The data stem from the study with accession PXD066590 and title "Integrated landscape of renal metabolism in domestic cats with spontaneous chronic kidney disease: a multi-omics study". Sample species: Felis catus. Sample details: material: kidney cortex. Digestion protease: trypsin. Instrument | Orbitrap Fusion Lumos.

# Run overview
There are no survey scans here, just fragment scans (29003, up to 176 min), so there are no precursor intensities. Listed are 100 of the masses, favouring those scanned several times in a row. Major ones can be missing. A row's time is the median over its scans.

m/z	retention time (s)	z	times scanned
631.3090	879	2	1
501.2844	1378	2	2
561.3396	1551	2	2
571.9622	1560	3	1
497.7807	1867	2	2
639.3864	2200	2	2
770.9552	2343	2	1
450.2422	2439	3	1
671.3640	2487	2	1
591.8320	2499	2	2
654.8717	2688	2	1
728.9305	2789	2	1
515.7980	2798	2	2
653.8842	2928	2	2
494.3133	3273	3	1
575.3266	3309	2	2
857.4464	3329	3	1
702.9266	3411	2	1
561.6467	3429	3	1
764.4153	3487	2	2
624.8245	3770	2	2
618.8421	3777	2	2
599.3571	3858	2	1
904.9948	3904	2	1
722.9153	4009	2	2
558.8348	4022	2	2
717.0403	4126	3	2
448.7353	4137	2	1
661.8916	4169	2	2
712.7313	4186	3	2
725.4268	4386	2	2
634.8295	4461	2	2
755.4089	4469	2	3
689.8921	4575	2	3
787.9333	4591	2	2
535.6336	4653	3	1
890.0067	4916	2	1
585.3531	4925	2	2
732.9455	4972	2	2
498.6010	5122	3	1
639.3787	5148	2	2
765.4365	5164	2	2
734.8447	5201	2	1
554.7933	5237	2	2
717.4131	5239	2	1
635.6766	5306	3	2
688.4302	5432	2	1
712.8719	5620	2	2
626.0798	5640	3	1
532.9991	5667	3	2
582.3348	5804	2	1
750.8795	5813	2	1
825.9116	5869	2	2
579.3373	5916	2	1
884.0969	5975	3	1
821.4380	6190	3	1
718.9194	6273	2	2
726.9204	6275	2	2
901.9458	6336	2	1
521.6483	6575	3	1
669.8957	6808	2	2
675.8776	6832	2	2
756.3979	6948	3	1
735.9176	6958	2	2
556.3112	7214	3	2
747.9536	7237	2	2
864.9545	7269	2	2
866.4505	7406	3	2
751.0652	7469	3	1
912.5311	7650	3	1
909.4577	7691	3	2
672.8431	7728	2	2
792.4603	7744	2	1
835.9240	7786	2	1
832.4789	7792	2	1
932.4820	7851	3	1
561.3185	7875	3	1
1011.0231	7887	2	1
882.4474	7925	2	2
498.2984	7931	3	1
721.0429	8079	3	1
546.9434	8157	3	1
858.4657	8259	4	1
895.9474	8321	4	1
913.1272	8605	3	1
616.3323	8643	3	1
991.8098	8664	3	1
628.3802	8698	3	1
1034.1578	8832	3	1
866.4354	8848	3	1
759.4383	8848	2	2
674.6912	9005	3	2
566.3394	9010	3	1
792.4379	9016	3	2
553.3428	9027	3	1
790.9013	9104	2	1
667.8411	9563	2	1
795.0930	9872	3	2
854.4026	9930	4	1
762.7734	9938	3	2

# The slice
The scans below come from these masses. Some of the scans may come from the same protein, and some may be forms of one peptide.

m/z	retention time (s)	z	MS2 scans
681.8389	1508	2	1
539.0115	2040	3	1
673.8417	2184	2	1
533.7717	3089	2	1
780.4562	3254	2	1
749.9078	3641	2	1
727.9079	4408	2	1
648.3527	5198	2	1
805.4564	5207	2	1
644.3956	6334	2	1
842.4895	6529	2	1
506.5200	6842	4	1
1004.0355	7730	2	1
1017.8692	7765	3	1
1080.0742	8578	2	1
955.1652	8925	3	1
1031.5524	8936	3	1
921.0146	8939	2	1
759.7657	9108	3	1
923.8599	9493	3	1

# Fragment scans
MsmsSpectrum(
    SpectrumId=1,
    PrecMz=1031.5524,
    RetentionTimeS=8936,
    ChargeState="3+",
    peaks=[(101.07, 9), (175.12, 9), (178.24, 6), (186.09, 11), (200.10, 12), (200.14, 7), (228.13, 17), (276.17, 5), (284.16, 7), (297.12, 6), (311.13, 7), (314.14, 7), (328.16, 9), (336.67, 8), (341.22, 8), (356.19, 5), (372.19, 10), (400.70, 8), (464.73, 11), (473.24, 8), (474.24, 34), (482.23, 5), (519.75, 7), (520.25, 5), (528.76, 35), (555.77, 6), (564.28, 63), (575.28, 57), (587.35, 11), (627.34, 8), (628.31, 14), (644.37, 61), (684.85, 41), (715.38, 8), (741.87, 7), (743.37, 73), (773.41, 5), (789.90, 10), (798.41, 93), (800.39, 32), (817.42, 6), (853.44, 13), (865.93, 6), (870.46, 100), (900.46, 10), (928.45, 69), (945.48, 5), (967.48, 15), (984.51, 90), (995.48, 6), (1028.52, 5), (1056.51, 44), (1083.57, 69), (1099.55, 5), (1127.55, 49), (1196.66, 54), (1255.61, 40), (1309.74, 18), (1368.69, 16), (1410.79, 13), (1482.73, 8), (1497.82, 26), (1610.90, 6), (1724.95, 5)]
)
Best match: (tmt)-EDTPAGQQAQLNLSTLLVNPEGPTLTR
Match confidence: 0.99
Source protein: Fatty acid synthase (FASN, A0ABI7YDG3)
Assigned peaks:
mz,ion
101.07,immonium Q
175.12,y1
186.09,GQ internal
200.10,QA internal
200.14,LN-CO internal
228.13,LN internal
276.17,y2
314.14,GQQ internal
328.16,QQA internal
341.22,LNL internal
356.19,QLN internal
474.24,b2
482.23,PAGQQ internal
575.28,b3
587.35,y5
627.34,y6-NH3
644.37,y6
715.38,a5
743.37,b5
773.41,y7
800.39,b6
853.44,y8-NH3
870.46,y8
900.46,a7
928.45,b7
967.48,y9-NH3
984.51,y9
1028.52,a8
1056.51,b8
1083.57,y10
1099.55,a9
1127.55,b9
1196.66,y11
1255.61,b10
1309.74,y12
1368.69,b11
1410.79,y13
1482.73,b12
1497.82,y14
1610.90,y15
1724.95,y16

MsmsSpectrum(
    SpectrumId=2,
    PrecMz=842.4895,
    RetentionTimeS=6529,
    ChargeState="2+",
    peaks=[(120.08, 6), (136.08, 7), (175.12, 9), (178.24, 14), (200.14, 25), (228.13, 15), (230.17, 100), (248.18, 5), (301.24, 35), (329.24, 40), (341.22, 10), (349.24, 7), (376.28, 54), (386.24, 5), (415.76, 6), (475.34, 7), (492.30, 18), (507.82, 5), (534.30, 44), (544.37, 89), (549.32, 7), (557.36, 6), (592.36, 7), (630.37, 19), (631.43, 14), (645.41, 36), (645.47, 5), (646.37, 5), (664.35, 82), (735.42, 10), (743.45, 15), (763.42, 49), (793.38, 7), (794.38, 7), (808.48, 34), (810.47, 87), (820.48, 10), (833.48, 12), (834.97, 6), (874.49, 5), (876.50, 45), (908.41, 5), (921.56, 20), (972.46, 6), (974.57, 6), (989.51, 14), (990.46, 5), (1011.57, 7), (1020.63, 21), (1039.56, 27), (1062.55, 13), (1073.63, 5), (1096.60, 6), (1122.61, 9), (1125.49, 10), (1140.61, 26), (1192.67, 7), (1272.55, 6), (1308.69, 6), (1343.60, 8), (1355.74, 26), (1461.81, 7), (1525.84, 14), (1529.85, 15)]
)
Best match: (tmt)-VYGDVIYTPAK(tmt)
Match confidence: 0.99
Source protein: Succinate-semialdehyde dehydrogenase (ALDH5A1, A0ABI7ZDB1)
Assigned peaks:
mz,ion
136.08,immonium Y
230.17,cleaved tag
301.24,a1
329.24,b1
376.28,y1
492.30,b2
544.37,y3
549.32,b3
645.41,y4
664.35,b4
735.42,a5
763.42,b5
808.48,y5
833.48,p-H2O^2
876.50,b6
921.56,y6
1011.57,a7
1020.63,y7
1039.56,b7
1122.61,b8-H2O
1140.61,b8
1192.67,y9
1308.69,b10
1355.74,y10

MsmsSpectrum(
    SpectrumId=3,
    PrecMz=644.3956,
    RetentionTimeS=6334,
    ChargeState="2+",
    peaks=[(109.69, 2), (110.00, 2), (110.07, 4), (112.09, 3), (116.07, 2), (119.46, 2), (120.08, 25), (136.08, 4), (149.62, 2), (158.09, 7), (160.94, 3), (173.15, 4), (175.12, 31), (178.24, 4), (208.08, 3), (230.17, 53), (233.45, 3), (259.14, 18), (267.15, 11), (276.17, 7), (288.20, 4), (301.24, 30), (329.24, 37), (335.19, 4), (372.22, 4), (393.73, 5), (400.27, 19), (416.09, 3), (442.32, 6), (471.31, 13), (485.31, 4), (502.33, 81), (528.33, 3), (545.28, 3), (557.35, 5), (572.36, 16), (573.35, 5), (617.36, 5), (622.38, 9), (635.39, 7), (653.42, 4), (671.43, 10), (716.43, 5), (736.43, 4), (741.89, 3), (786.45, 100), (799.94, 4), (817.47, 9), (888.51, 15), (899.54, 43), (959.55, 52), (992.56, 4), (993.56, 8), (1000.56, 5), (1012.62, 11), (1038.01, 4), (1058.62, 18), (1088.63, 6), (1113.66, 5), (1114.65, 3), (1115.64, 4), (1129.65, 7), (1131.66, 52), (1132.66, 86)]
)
Best match: (tmt)-VAATVDLITR
Match confidence: 0.99
Source protein: Fatty acid synthase (FASN, A0ABI7YDG3)
Assigned peaks:
mz,ion
112.09,immonium R-NH3
158.09,y1-NH3
175.12,y1
230.17,cleaved tag
259.14,y2-NH3
276.17,y2
301.24,a1
329.24,b1
372.22,y3-NH3
400.27,b2
471.31,b3
485.31,y4-NH3
502.33,y4
572.36,b4
617.36,y5
635.39,p-H2O^2
653.42,b5-H2O
671.43,b5
716.43,y6
786.45,b6
817.47,y7
888.51,y8
899.54,b7
959.55,y9
1012.62,b8
1113.66,b9

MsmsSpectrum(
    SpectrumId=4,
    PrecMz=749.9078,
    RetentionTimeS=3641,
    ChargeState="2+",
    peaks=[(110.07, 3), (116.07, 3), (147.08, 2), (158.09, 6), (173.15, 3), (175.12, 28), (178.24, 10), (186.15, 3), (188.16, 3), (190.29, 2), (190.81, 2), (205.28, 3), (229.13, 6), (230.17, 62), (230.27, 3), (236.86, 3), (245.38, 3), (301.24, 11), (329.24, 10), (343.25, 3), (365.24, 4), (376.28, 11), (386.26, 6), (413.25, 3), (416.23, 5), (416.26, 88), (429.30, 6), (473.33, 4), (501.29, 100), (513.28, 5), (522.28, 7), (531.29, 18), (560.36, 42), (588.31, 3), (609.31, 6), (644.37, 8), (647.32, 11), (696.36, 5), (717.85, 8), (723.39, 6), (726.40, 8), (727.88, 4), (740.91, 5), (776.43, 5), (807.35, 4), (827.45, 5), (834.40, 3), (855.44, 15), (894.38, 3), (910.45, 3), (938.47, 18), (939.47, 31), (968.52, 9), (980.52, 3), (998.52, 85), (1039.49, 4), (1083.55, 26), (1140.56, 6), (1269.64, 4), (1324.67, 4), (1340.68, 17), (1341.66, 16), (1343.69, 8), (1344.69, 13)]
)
Best match: (tmt)-VGDPQELN(deam)GIAR
Match confidence: 0.99
Source protein: Fatty acid synthase (FASN, A0ABI7YDG3)
Assigned peaks:
mz,ion
158.09,y1-NH3
175.12,y1
229.13,y2-NH3
230.17,cleaved tag
301.24,a1
329.24,b1
386.26,b2
416.26,y4
501.29,b3
531.29,y5
644.37,y6
726.40,b5
827.45,a6
855.44,b6
968.52,b7
980.52,y9-H2O
998.52,y9
1083.55,b8
1140.56,b9

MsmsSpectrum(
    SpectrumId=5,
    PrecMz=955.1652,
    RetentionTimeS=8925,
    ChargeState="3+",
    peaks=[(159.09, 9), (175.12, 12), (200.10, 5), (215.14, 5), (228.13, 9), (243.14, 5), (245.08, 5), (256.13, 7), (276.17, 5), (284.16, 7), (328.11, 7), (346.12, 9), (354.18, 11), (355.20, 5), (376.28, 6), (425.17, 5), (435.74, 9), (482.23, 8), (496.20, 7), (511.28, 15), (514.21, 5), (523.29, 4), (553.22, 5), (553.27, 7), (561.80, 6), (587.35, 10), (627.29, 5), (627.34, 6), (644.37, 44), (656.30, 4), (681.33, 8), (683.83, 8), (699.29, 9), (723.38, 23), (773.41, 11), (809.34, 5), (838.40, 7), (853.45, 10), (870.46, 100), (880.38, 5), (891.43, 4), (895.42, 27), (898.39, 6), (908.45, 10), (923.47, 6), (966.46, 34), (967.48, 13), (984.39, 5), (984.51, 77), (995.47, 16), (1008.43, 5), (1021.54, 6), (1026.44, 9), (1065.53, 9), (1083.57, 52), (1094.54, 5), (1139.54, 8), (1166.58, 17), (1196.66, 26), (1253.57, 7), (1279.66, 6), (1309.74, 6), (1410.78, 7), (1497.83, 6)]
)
Compared with scan 1, the neutral mass is about 229.16 Da lighter. The peaks in common include scan 1's y7, y8, y9, y10, y11, y12, y13 and y14. Moved by the same mass: scan 1's b2 to 245.08, b3 to 346.12, b5 to 514.21, b7 to 699.29, b9 to 898.39.
Best match: EDTPAGQQAQLNLSTLLVNPEGPTLTR
Match confidence: 0.99
Source protein: Fatty acid synthase (FASN, A0ABI7YDG3)
Assigned peaks:
mz,ion
175.12,y1
200.10,QA internal
215.14,TL internal
228.13,LN internal
245.08,b2
256.13,GPT internal
276.17,y2
328.11,b3-H2O
346.12,b3
354.18,PAGQ internal
425.17,b4-H2O
435.74,y8^2
482.23,PAGQQ internal
496.20,b5-H2O
514.21,b5
553.22,b6-H2O
553.27,PAGQQA internal
587.35,y5
627.34,y6-NH3
644.37,y6
699.29,b7
773.41,y7
809.34,b8-H2O
853.45,y8-NH3
870.46,y8
880.38,b9-H2O
898.39,b9
967.48,y9-NH3
984.51,y9
1008.43,b10-H2O
1026.44,b10
1083.57,y10
1139.54,b11
1196.66,y11
1253.57,b12
1309.74,y12
1410.78,y13
1497.83,y14

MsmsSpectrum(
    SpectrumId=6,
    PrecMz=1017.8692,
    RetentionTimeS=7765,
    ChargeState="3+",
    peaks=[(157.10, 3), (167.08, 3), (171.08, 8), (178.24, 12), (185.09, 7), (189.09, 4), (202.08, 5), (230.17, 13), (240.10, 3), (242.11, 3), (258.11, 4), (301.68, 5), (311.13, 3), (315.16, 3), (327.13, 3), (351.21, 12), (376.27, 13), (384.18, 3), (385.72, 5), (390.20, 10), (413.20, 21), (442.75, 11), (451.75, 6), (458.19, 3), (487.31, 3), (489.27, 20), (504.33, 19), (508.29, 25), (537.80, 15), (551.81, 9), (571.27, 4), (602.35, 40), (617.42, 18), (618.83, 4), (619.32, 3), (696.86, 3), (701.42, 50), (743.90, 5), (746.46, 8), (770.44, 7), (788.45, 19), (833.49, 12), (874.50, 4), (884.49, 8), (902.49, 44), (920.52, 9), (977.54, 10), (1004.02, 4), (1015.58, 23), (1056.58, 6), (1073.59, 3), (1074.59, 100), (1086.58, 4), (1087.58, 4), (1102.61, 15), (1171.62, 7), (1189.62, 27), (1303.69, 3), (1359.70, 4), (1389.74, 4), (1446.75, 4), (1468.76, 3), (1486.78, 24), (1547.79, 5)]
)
Best match: (tmt)-C(cam)VLVSNLSSTSSTPSLDPGSSELQK(tmt)
Match confidence: 0.99
Source protein: Fatty acid synthase (FASN, A0ABI7YDG3)
Assigned peaks:
mz,ion
157.10,PS-CO internal
167.08,PS-H2O internal
171.08,ST-H2O internal
185.09,PS internal
189.09,ST internal
202.08,SN internal
230.17,cleaved tag
242.11,PGS internal
315.16,SNL internal
376.27,y1
390.20,b1
413.20,PSLD internal
458.19,PGSSE internal
487.31,y2-NH3
489.27,b2
504.33,y2
537.80,y8^2
571.27,PGSSEL internal
602.35,b3
617.42,y3
701.42,b4
743.90,y12^2
746.46,y4
770.44,b5-H2O
788.45,b5
833.49,y5
874.50,a6
884.49,b6-H2O
902.49,b6
920.52,y6
977.54,y7
1015.58,b7
1056.58,y8-H2O
1074.59,y8
1102.61,b8
1171.62,b9-H2O
1359.70,b11-H2O
1389.74,y11
1446.75,b12-H2O
1486.78,y12
1547.79,b13-H2O

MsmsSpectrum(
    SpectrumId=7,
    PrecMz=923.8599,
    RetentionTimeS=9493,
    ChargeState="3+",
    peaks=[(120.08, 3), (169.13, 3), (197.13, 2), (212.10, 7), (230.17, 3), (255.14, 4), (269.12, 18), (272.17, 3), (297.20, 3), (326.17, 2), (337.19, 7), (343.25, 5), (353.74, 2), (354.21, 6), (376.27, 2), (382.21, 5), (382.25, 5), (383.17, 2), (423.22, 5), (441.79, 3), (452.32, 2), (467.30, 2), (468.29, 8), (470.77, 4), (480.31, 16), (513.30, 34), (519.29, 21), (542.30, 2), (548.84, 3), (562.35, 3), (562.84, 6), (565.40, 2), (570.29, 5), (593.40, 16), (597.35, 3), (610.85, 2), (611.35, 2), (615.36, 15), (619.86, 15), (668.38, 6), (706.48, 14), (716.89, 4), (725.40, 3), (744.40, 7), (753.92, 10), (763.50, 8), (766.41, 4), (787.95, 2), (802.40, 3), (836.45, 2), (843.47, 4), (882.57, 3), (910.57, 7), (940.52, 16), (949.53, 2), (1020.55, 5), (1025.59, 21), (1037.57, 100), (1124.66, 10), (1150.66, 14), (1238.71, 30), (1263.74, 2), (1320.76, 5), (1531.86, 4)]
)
Best match: (tmt)-LHLLGFDVNPNGLLPPVEFPVPR
Match confidence: 0.99
Source protein: Fatty acid synthase (FASN, A0ABI7YDG3)
Assigned peaks:
mz,ion
120.08,immonium F
169.13,PV-CO internal
197.13,PV internal
212.10,NP internal
230.17,cleaved tag
255.14,y2-NH3
269.12,PNG internal
272.17,y2
297.20,b3^2
326.17,PVE internal
343.25,b1
353.74,b4^2
354.21,y3-NH3
382.21,PNGL internal
382.25,b5^2
383.17,NPNG internal
423.22,PPVE internal
452.32,a2
468.29,y4
470.77,y8^2
480.31,b2
513.30,b7^2
519.29,y9^2
562.84,b8^2
565.40,a3
570.29,PPVEF internal
593.40,b3
610.85,b9-H2O^2
611.35,b9-NH3^2
615.36,y5
619.86,b9^2
668.38,b10^2
706.48,b4
716.89,b11-NH3^2
725.40,b11^2
744.40,y6
753.92,b12^2
763.50,b5
843.47,y7
882.57,a6
910.57,b6
940.52,y8
1020.55,y9-NH3
1025.59,b7
1037.57,y9
1124.66,b8
1150.66,y10
1238.71,b9
1263.74,y11
1320.76,y12
1531.86,y14

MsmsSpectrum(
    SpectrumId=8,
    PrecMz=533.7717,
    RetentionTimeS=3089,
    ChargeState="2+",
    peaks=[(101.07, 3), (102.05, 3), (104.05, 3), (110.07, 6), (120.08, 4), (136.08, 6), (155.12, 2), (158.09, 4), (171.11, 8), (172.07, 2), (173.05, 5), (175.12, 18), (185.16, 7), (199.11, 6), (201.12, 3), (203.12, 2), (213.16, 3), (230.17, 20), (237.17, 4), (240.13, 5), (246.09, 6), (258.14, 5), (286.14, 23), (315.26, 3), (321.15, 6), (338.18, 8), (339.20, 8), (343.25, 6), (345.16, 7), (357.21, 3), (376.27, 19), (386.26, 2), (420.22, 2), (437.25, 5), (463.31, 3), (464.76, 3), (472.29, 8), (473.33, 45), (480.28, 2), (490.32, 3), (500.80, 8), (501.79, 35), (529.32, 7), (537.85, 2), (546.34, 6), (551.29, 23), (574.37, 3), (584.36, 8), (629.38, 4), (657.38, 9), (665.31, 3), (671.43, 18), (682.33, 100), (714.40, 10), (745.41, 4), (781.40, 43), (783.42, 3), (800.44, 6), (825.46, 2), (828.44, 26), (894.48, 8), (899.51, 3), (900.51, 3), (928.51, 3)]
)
Best match: GDLVMNVYR
Match confidence: 0.99
Source protein: Fatty acid synthase (FASN, A0ABI7YDG3)
Assigned peaks:
mz,ion
104.05,immonium M
136.08,immonium Y
158.09,y1-NH3
173.05,b2
175.12,y1
185.16,LV-CO internal
213.16,LV internal
246.09,MN internal
258.14,a3
286.14,b3
321.15,y2-NH3
338.18,y2
345.16,VMN internal
420.22,y3-NH3
437.25,y3
551.29,y4
665.31,y5-NH3
682.33,y5
781.40,y6
894.48,y7

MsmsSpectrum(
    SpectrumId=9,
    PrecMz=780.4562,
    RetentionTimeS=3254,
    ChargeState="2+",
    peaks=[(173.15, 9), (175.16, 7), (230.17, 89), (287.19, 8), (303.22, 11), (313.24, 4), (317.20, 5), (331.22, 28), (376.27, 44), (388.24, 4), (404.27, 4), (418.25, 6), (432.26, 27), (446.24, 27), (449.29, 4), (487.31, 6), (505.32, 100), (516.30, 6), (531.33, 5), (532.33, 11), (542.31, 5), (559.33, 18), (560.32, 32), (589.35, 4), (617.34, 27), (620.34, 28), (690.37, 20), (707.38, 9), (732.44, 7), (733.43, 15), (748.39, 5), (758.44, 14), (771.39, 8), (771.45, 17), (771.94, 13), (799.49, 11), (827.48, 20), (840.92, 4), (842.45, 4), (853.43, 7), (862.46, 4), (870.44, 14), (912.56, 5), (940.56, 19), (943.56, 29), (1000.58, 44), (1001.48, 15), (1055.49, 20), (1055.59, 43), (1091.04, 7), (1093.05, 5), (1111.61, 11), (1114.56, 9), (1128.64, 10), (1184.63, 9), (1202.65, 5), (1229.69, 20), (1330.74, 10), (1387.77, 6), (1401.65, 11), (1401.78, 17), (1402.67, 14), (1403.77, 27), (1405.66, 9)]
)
Best match: (tmt)-TTQGPLIDEK(tmt)
Match confidence: 0.99
Source protein: Succinate-semialdehyde dehydrogenase (ALDH5A1, A0ABI7ZDB1)
Assigned peaks:
mz,ion
230.17,cleaved tag
303.22,a1
331.22,b1
376.27,y1
404.27,a2
432.26,b2
487.31,y2-H2O
505.32,y2
532.33,a3
542.31,b3-H2O
560.32,b3
589.35,a4
617.34,b4
620.34,y3
733.43,y4
771.45,p-H2O^2
771.94,p-NH3^2
799.49,a6
827.48,b6
912.56,a7
940.56,b7
943.56,y6
1000.58,y7
1055.59,b8
1111.61,y8-NH3
1128.64,y8
1184.63,b9
1229.69,y9
Probable second peptide in the scan: (tmt)-SEIMYSDEK(tmt) (2+), giving b2 446.24, b3 559.33, b4 690.37, y4 707.38, b5 853.43, y5 870.44, y6 1001.48, b7 1055.49, y7 1114.56

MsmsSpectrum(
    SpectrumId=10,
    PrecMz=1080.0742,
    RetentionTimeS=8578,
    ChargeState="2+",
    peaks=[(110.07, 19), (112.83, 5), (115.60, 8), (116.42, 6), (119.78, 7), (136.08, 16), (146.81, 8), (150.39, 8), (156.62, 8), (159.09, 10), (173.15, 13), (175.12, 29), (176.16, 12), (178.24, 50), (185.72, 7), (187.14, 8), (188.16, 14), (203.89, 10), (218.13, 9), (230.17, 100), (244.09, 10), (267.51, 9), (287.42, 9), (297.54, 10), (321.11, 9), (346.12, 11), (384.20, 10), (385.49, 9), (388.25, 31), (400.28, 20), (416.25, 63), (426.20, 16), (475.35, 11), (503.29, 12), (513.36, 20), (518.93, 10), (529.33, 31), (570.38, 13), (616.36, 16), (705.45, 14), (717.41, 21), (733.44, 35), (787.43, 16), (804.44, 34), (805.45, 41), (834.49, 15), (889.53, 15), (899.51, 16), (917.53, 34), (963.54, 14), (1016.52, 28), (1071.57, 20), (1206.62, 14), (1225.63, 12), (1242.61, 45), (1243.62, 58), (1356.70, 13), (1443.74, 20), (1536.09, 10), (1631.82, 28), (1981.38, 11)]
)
Best match: (tmt)-WLSTSIPEAQWQGSLAR
Match confidence: 0.99
Source protein: Fatty acid synthase (FASN, A0ABI7YDG3)
Assigned peaks:
mz,ion
159.09,immonium W
175.12,y1
230.17,cleaved tag
388.25,a1
416.25,b1
426.20,PEAQ internal
503.29,y5
529.33,b2
616.36,b3
717.41,b4
804.44,b5
889.53,a6
899.51,b6-H2O
917.53,b6
1016.52,y9
1242.61,y11
1243.62,y11 isotope

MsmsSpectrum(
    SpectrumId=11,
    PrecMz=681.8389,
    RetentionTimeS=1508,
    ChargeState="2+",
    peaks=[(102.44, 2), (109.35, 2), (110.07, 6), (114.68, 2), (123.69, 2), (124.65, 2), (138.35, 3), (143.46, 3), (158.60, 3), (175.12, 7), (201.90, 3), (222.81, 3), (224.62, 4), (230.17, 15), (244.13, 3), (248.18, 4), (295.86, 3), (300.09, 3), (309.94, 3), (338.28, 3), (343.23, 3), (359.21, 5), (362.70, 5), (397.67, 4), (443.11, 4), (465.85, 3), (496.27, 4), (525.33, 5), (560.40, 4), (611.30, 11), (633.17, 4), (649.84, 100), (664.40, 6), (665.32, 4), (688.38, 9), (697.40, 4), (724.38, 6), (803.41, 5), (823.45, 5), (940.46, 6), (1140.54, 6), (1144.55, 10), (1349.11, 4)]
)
Best match: (tmt)-EHDLVM(ox)SMR
Match confidence: 0.50
Lower-ranked matches: (tmt)-EHDLVMSM(ox)R (0.50)
Same sequence; the site is what is uncertain.
Source protein: Fatty acid synthase (FASN, A0ABI7YDG3)
Assigned peaks (top candidate):
mz,ion
110.07,immonium H
175.12,y1
230.17,cleaved tag
359.21,b1
362.70,b4^2
496.27,b2
611.30,b3
649.84,p-CH4SO^2
688.38,y6-CH4SO
724.38,b4
803.41,y7-CH4SO
823.45,b5
940.46,y8-CH4SO

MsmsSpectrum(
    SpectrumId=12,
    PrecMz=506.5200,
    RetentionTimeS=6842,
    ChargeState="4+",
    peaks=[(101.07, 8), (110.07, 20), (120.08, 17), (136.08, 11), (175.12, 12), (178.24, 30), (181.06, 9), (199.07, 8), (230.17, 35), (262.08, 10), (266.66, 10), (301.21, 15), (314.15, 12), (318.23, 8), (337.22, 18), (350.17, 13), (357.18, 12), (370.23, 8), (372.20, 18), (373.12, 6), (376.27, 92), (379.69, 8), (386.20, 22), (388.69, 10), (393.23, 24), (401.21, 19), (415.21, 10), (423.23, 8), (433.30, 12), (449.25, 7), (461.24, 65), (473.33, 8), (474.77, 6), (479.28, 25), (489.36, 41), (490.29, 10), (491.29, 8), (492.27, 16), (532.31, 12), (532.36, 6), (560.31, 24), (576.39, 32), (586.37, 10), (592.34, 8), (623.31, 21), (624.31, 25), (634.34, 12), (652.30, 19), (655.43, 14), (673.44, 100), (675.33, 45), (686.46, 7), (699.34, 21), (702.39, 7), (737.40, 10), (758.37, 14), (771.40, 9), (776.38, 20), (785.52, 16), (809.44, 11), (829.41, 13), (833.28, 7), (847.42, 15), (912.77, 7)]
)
Best match: (tmt)-AC(cam)VDTALENM(ox)PSLK(tmt)
Match confidence: 0.99
Source protein: Fatty acid synthase (FASN, A0ABI7YDG3)
Assigned peaks:
mz,ion
230.17,cleaved tag
262.08,NM(ox) internal
301.21,b1
337.22,y4^2
357.18,LEN internal
376.27,y1
461.24,b2
489.36,y2
532.31,a3
560.31,b3
576.39,y3
655.43,y4-H2O
673.44,y4
675.33,b4
758.37,b5-H2O
776.38,b5
829.41,b6-H2O
847.42,b6

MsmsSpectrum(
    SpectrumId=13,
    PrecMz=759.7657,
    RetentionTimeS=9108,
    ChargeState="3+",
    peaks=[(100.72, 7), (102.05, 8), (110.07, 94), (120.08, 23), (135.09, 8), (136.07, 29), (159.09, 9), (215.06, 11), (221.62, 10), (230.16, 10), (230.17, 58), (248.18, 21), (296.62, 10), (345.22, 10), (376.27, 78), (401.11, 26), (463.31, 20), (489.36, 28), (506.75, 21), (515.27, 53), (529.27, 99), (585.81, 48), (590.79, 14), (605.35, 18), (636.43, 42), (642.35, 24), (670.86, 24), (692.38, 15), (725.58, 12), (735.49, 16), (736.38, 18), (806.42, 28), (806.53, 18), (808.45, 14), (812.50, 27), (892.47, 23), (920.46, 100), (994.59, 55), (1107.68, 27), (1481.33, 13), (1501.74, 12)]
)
Best match: (tmt)-FDLSNNHLLGMAVFLK(tmt)
Match confidence: 0.99
Source protein: Fatty acid synthase (FASN, A0ABI7YDG3)
Assigned peaks:
mz,ion
110.07,immonium H
120.08,immonium F
230.17,cleaved tag
376.27,y1
489.36,y2
529.27,b7^2
585.81,b8^2
605.35,b3
636.43,y3
642.35,b9^2
670.86,b10^2
692.38,b4
735.49,y4
736.38,b11^2
806.42,b5
806.53,y5
892.47,a6
920.46,b6
994.59,y7
1107.68,y8

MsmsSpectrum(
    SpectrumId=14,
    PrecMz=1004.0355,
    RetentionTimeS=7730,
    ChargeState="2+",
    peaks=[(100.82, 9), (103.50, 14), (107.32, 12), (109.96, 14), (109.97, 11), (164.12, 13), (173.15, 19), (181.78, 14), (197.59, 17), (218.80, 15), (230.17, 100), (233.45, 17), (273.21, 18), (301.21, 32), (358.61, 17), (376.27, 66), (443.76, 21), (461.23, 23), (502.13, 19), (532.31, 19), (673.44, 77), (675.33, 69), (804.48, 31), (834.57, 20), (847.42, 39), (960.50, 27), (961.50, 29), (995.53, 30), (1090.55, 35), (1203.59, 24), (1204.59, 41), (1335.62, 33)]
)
Against scan 12, the neutral mass is about 15.99 Da lighter. Recurring here: scan 12's b1, b2, b4, b6, y1 and y4.
Best match: (tmt)-AC(cam)VDTALENMPSLK(tmt)
Match confidence: 0.99
Source protein: Fatty acid synthase (FASN, A0ABI7YDG3)
Assigned peaks:
mz,ion
230.17,cleaved tag
273.21,a1
301.21,b1
376.27,y1
461.23,b2
532.31,a3
673.44,y4
675.33,b4
804.48,y5
847.42,b6
960.50,b7
961.50,b7 isotope
995.53,p-NH3^2
1203.59,b9

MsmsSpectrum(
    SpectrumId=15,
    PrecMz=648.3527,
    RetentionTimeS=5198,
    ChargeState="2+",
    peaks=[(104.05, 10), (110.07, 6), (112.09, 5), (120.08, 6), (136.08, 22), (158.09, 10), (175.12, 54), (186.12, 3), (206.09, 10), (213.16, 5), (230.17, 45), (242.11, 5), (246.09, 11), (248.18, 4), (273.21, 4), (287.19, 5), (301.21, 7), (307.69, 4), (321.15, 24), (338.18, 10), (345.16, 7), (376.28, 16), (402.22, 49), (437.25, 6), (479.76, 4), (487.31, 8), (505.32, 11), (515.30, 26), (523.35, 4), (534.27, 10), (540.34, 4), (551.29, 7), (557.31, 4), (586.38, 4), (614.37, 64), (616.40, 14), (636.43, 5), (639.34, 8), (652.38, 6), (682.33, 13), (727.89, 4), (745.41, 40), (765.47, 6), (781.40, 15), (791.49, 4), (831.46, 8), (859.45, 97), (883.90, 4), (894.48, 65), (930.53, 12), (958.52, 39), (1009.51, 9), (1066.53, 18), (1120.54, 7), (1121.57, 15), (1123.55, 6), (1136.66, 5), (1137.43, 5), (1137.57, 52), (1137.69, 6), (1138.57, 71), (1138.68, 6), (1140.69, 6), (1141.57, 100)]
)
Against scan 8, this peptide measures about 229.16 Da heavier. The peaks in common include scan 8's y1, y2, y3, y4, y5, y6 and y7. Moved by the same mass: scan 8's b2 to 402.22, b3 to 515.30.
Best match: (tmt)-GDLVMNVYR
Match confidence: 0.99
Source protein: Fatty acid synthase (FASN, A0ABI7YDG3)
Assigned peaks:
mz,ion
104.05,immonium M
112.09,immonium R-NH3
136.08,immonium Y
158.09,y1-NH3
175.12,y1
213.16,LV internal
230.17,cleaved tag
246.09,MN internal
287.19,b1
321.15,y2-NH3
338.18,y2
345.16,VMN internal
402.22,b2
437.25,y3
487.31,a3
515.30,b3
534.27,y4-NH3
551.29,y4
586.38,a4
614.37,b4
639.34,p-H2O^2
682.33,y5
745.41,b5
781.40,y6
831.46,a6
859.45,b6
894.48,y7
930.53,a7
958.52,b7
1009.51,y8

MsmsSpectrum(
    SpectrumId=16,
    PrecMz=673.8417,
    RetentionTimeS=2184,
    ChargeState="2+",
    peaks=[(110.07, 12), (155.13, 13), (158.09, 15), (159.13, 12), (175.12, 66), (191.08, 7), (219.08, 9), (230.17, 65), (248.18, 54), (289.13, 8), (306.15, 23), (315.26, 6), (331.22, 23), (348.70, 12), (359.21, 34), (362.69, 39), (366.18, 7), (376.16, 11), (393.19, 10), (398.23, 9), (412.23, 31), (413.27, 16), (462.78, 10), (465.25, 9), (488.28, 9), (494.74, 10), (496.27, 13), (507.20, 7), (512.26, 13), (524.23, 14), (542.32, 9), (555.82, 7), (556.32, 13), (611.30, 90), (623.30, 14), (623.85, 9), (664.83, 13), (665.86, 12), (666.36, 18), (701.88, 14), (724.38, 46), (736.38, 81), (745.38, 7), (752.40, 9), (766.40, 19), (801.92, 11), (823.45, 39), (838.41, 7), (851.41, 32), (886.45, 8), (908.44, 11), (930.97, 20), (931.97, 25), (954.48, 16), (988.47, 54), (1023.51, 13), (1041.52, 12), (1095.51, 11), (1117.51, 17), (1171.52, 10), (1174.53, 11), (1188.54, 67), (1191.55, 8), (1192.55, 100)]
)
Best match: (tmt)-EHDLVMSMR
Match confidence: 0.99
Source protein: Fatty acid synthase (FASN, A0ABI7YDG3)
Assigned peaks:
mz,ion
110.07,immonium H
158.09,y1-NH3
175.12,y1
191.08,MS-CO internal
219.08,MS internal
230.17,cleaved tag
289.13,y2-NH3
331.22,a1
359.21,b1
362.69,b4^2
366.18,HDL internal
376.16,y3-NH3
393.19,y3
412.23,b5^2
465.25,HDLV internal
494.74,y8^2
496.27,b2
507.20,y4-NH3
512.26,b7-H2O^2
524.23,y4
611.30,b3
623.30,y5
664.83,p-H2O^2
724.38,b4
736.38,y6
823.45,b5
851.41,y7
954.48,b6
988.47,y8
1023.51,b7-H2O
1041.52,b7

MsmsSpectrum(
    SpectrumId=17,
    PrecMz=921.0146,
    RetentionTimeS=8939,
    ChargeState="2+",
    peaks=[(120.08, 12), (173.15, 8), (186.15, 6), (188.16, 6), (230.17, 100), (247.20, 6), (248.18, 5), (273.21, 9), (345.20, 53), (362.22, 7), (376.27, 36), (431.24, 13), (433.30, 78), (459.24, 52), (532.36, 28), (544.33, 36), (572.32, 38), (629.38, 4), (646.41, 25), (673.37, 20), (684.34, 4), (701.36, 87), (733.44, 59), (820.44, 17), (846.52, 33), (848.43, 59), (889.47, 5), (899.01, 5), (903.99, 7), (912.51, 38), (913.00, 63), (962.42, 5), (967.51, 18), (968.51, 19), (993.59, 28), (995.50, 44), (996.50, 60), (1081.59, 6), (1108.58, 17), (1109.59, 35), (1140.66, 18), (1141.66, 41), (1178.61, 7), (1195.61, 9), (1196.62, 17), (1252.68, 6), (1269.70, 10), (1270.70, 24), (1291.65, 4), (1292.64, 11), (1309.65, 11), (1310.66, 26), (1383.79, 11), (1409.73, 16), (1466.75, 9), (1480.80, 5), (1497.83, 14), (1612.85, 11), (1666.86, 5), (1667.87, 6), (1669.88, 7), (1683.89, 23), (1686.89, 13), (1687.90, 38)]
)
Best match: (tmt)-DNLEFFLSNVGK(tmt)
Match confidence: 0.99
Source protein: Fatty acid synthase (FASN, A0ABI7YDG3)
Assigned peaks:
mz,ion
120.08,immonium F
230.17,cleaved tag
345.20,b1
376.27,y1
431.24,a2
433.30,y2
459.24,b2
532.36,y3
544.33,a3
572.32,b3
629.38,y4-NH3
646.41,y4
673.37,a4
684.34,b4-NH3
701.36,b4
733.44,y5
820.44,a5
846.52,y6
848.43,b5
967.51,a6
968.51,a6 isotope
993.59,y7
995.50,b6
1108.58,b7
1140.66,y8
1195.61,b8
1252.68,y9-NH3
1269.70,y9
1291.65,b9-H2O
1309.65,b9

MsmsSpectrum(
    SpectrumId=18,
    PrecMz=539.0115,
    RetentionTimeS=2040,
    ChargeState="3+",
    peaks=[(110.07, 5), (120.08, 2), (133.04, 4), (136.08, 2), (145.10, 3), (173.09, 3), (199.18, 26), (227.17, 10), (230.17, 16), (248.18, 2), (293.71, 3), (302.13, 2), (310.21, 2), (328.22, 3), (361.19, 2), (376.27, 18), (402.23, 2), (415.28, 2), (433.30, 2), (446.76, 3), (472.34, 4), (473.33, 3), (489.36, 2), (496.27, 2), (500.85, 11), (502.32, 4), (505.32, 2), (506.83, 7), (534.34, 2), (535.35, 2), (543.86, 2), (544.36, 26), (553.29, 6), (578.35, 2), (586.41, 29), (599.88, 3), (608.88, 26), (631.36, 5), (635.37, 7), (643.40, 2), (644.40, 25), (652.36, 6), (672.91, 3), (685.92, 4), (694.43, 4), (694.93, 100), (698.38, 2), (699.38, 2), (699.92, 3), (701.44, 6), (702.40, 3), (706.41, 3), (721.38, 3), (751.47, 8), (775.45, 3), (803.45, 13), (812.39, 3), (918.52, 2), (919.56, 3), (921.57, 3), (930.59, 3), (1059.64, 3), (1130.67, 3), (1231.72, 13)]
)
Best match: IITAESGK(tmt)PLK(tmt)
Match confidence: 0.99
Source protein: Succinate-semialdehyde dehydrogenase (ALDH5A1, A0ABI7ZDB1)
Assigned peaks:
mz,ion
145.10,TA-CO internal
173.09,TA internal
199.18,a2
227.17,b2
230.17,cleaved tag
293.71,y3^2
302.13,TAE internal
310.21,b3-H2O
328.22,b3
376.27,y1
415.28,GK(tmt) internal
472.34,y4^2
489.36,y2
500.85,y5^2
502.32,SGK(tmt) internal
544.36,y6^2
586.41,y3
599.88,y7-H2O^2
608.88,y7^2
631.36,ESGK(tmt) internal
644.40,y8^2
685.92,y9-H2O^2
694.93,y9^2
751.47,y10^2

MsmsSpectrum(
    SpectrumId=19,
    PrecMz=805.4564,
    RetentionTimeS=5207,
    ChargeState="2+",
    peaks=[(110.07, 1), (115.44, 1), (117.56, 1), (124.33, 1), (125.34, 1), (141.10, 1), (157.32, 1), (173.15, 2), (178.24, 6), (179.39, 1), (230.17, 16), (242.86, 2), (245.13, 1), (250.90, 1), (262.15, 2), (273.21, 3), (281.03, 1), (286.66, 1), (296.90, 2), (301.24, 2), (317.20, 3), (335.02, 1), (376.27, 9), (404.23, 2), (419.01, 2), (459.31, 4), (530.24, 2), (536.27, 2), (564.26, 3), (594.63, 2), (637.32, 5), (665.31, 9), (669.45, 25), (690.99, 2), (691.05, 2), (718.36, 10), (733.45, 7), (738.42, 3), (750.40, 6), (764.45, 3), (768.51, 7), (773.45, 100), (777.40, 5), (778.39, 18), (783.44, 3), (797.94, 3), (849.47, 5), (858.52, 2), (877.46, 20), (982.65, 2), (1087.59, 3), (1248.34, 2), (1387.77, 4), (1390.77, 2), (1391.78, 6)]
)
Best match: (tmt)-SSC(cam)TIVPLM(ox)K(tmt)
Match confidence: 0.99
Source protein: Fatty acid synthase (FASN, A0ABI7YDG3)
Assigned peaks:
mz,ion
230.17,cleaved tag
317.20,b1
376.27,y1
404.23,b2
459.31,y2-CH4SO
536.27,a3
564.26,b3
637.32,a4
665.31,b4
669.45,y4-CH4SO
733.45,y4
750.40,a5
768.51,y5-CH4SO
773.45,p-CH4SO^2
778.39,b5
849.47,a6
877.46,b6
982.65,y7-CH4SO
1087.59,b8

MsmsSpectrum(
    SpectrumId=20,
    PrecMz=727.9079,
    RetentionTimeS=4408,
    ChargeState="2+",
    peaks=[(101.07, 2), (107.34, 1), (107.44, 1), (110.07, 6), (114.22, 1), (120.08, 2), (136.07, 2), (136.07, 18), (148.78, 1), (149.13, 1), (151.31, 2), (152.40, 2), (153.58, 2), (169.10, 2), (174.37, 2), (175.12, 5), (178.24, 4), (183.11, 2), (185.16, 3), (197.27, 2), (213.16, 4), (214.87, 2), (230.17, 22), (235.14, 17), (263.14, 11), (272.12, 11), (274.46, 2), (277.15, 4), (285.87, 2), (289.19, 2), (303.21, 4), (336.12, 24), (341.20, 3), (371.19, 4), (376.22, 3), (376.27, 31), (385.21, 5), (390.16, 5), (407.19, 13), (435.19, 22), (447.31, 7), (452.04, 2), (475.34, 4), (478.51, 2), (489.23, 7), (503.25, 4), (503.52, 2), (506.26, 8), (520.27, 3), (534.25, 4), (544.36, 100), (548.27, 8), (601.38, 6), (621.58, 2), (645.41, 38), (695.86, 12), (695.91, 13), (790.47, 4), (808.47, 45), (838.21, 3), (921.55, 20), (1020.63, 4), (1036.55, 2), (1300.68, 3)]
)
Relative to scan 2, the neutral mass is about 229.16 Da lighter. Recurring here: scan 2's y1, y3, y4, y5, y6 and y7. Moved by the same mass: that scan's b2 to 263.14, b4 to 435.19, b5 to 534.25.
Best match: VYGDVIYTPAK(tmt)
Match confidence: 0.99
Source protein: Succinate-semialdehyde dehydrogenase (ALDH5A1, A0ABI7ZDB1)
Assigned peaks:
mz,ion
136.07,immonium Y
169.10,PA internal
185.16,VI-CO internal
213.16,VI internal
230.17,cleaved tag
235.14,a2
263.14,b2
272.12,GDV internal
277.15,IY internal
336.12,YGD internal
376.22,VIY internal
376.27,y1
385.21,GDVI internal
407.19,a4
435.19,b4
447.31,y2
506.26,a5
534.25,b5
544.36,y3
645.41,y4
790.47,y5-H2O
808.47,y5
921.55,y6
1020.63,y7

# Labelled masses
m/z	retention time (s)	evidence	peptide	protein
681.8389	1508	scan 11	(tmt)-EHDLVM(ox)SMR (site uncertain)	FASN
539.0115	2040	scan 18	IITAESGK(tmt)PLK(tmt)	ALDH5A1
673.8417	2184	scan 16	(tmt)-EHDLVMSMR	FASN
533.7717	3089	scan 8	GDLVMNVYR	FASN
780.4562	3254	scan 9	(tmt)-TTQGPLIDEK(tmt)	ALDH5A1
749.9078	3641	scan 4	(tmt)-VGDPQELN(deam)GIAR	FASN
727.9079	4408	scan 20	VYGDVIYTPAK(tmt)	ALDH5A1
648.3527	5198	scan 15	(tmt)-GDLVMNVYR	FASN
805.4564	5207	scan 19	(tmt)-SSC(cam)TIVPLM(ox)K(tmt)	FASN
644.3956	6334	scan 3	(tmt)-VAATVDLITR	FASN
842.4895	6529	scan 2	(tmt)-VYGDVIYTPAK(tmt)	ALDH5A1
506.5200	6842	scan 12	(tmt)-AC(cam)VDTALENM(ox)PSLK(tmt)	FASN
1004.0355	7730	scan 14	(tmt)-AC(cam)VDTALENMPSLK(tmt)	FASN
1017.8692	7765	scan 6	(tmt)-C(cam)VLVSNLSSTSSTPSLDPGSSELQK(tmt)	FASN
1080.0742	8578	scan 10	(tmt)-WLSTSIPEAQWQGSLAR	FASN
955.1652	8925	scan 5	EDTPAGQQAQLNLSTLLVNPEGPTLTR	FASN
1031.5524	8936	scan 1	(tmt)-EDTPAGQQAQLNLSTLLVNPEGPTLTR	FASN
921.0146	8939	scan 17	(tmt)-DNLEFFLSNVGK(tmt)	FASN
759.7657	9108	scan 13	(tmt)-FDLSNNHLLGMAVFLK(tmt)	FASN
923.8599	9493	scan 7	(tmt)-LHLLGFDVNPNGLLPPVEFPVPR	FASN

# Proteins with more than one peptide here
- Scans 1, 3, 4, 5, 6, 7, 8, 10, 11, 12, 13, 14, 15, 16, 17 and 19: 12 peptides of Fatty acid synthase (FASN, A0ABI7YDG3). These scans cover residues 452-463, 865-881, 930-939, 944-978, 1381-1394, 1626-1650, 1654-1662, 1927-1942, 2325-2333, 2363-2389 and 2554-2563 of its 2668 residues.
- Scans 2, 9, 18 and 20: 3 peptides of Succinate-semialdehyde dehydrogenase (ALDH5A1, A0ABI7ZDB1). These scans cover residues 129-139, 162-172 and 366-375 of its 523 residues.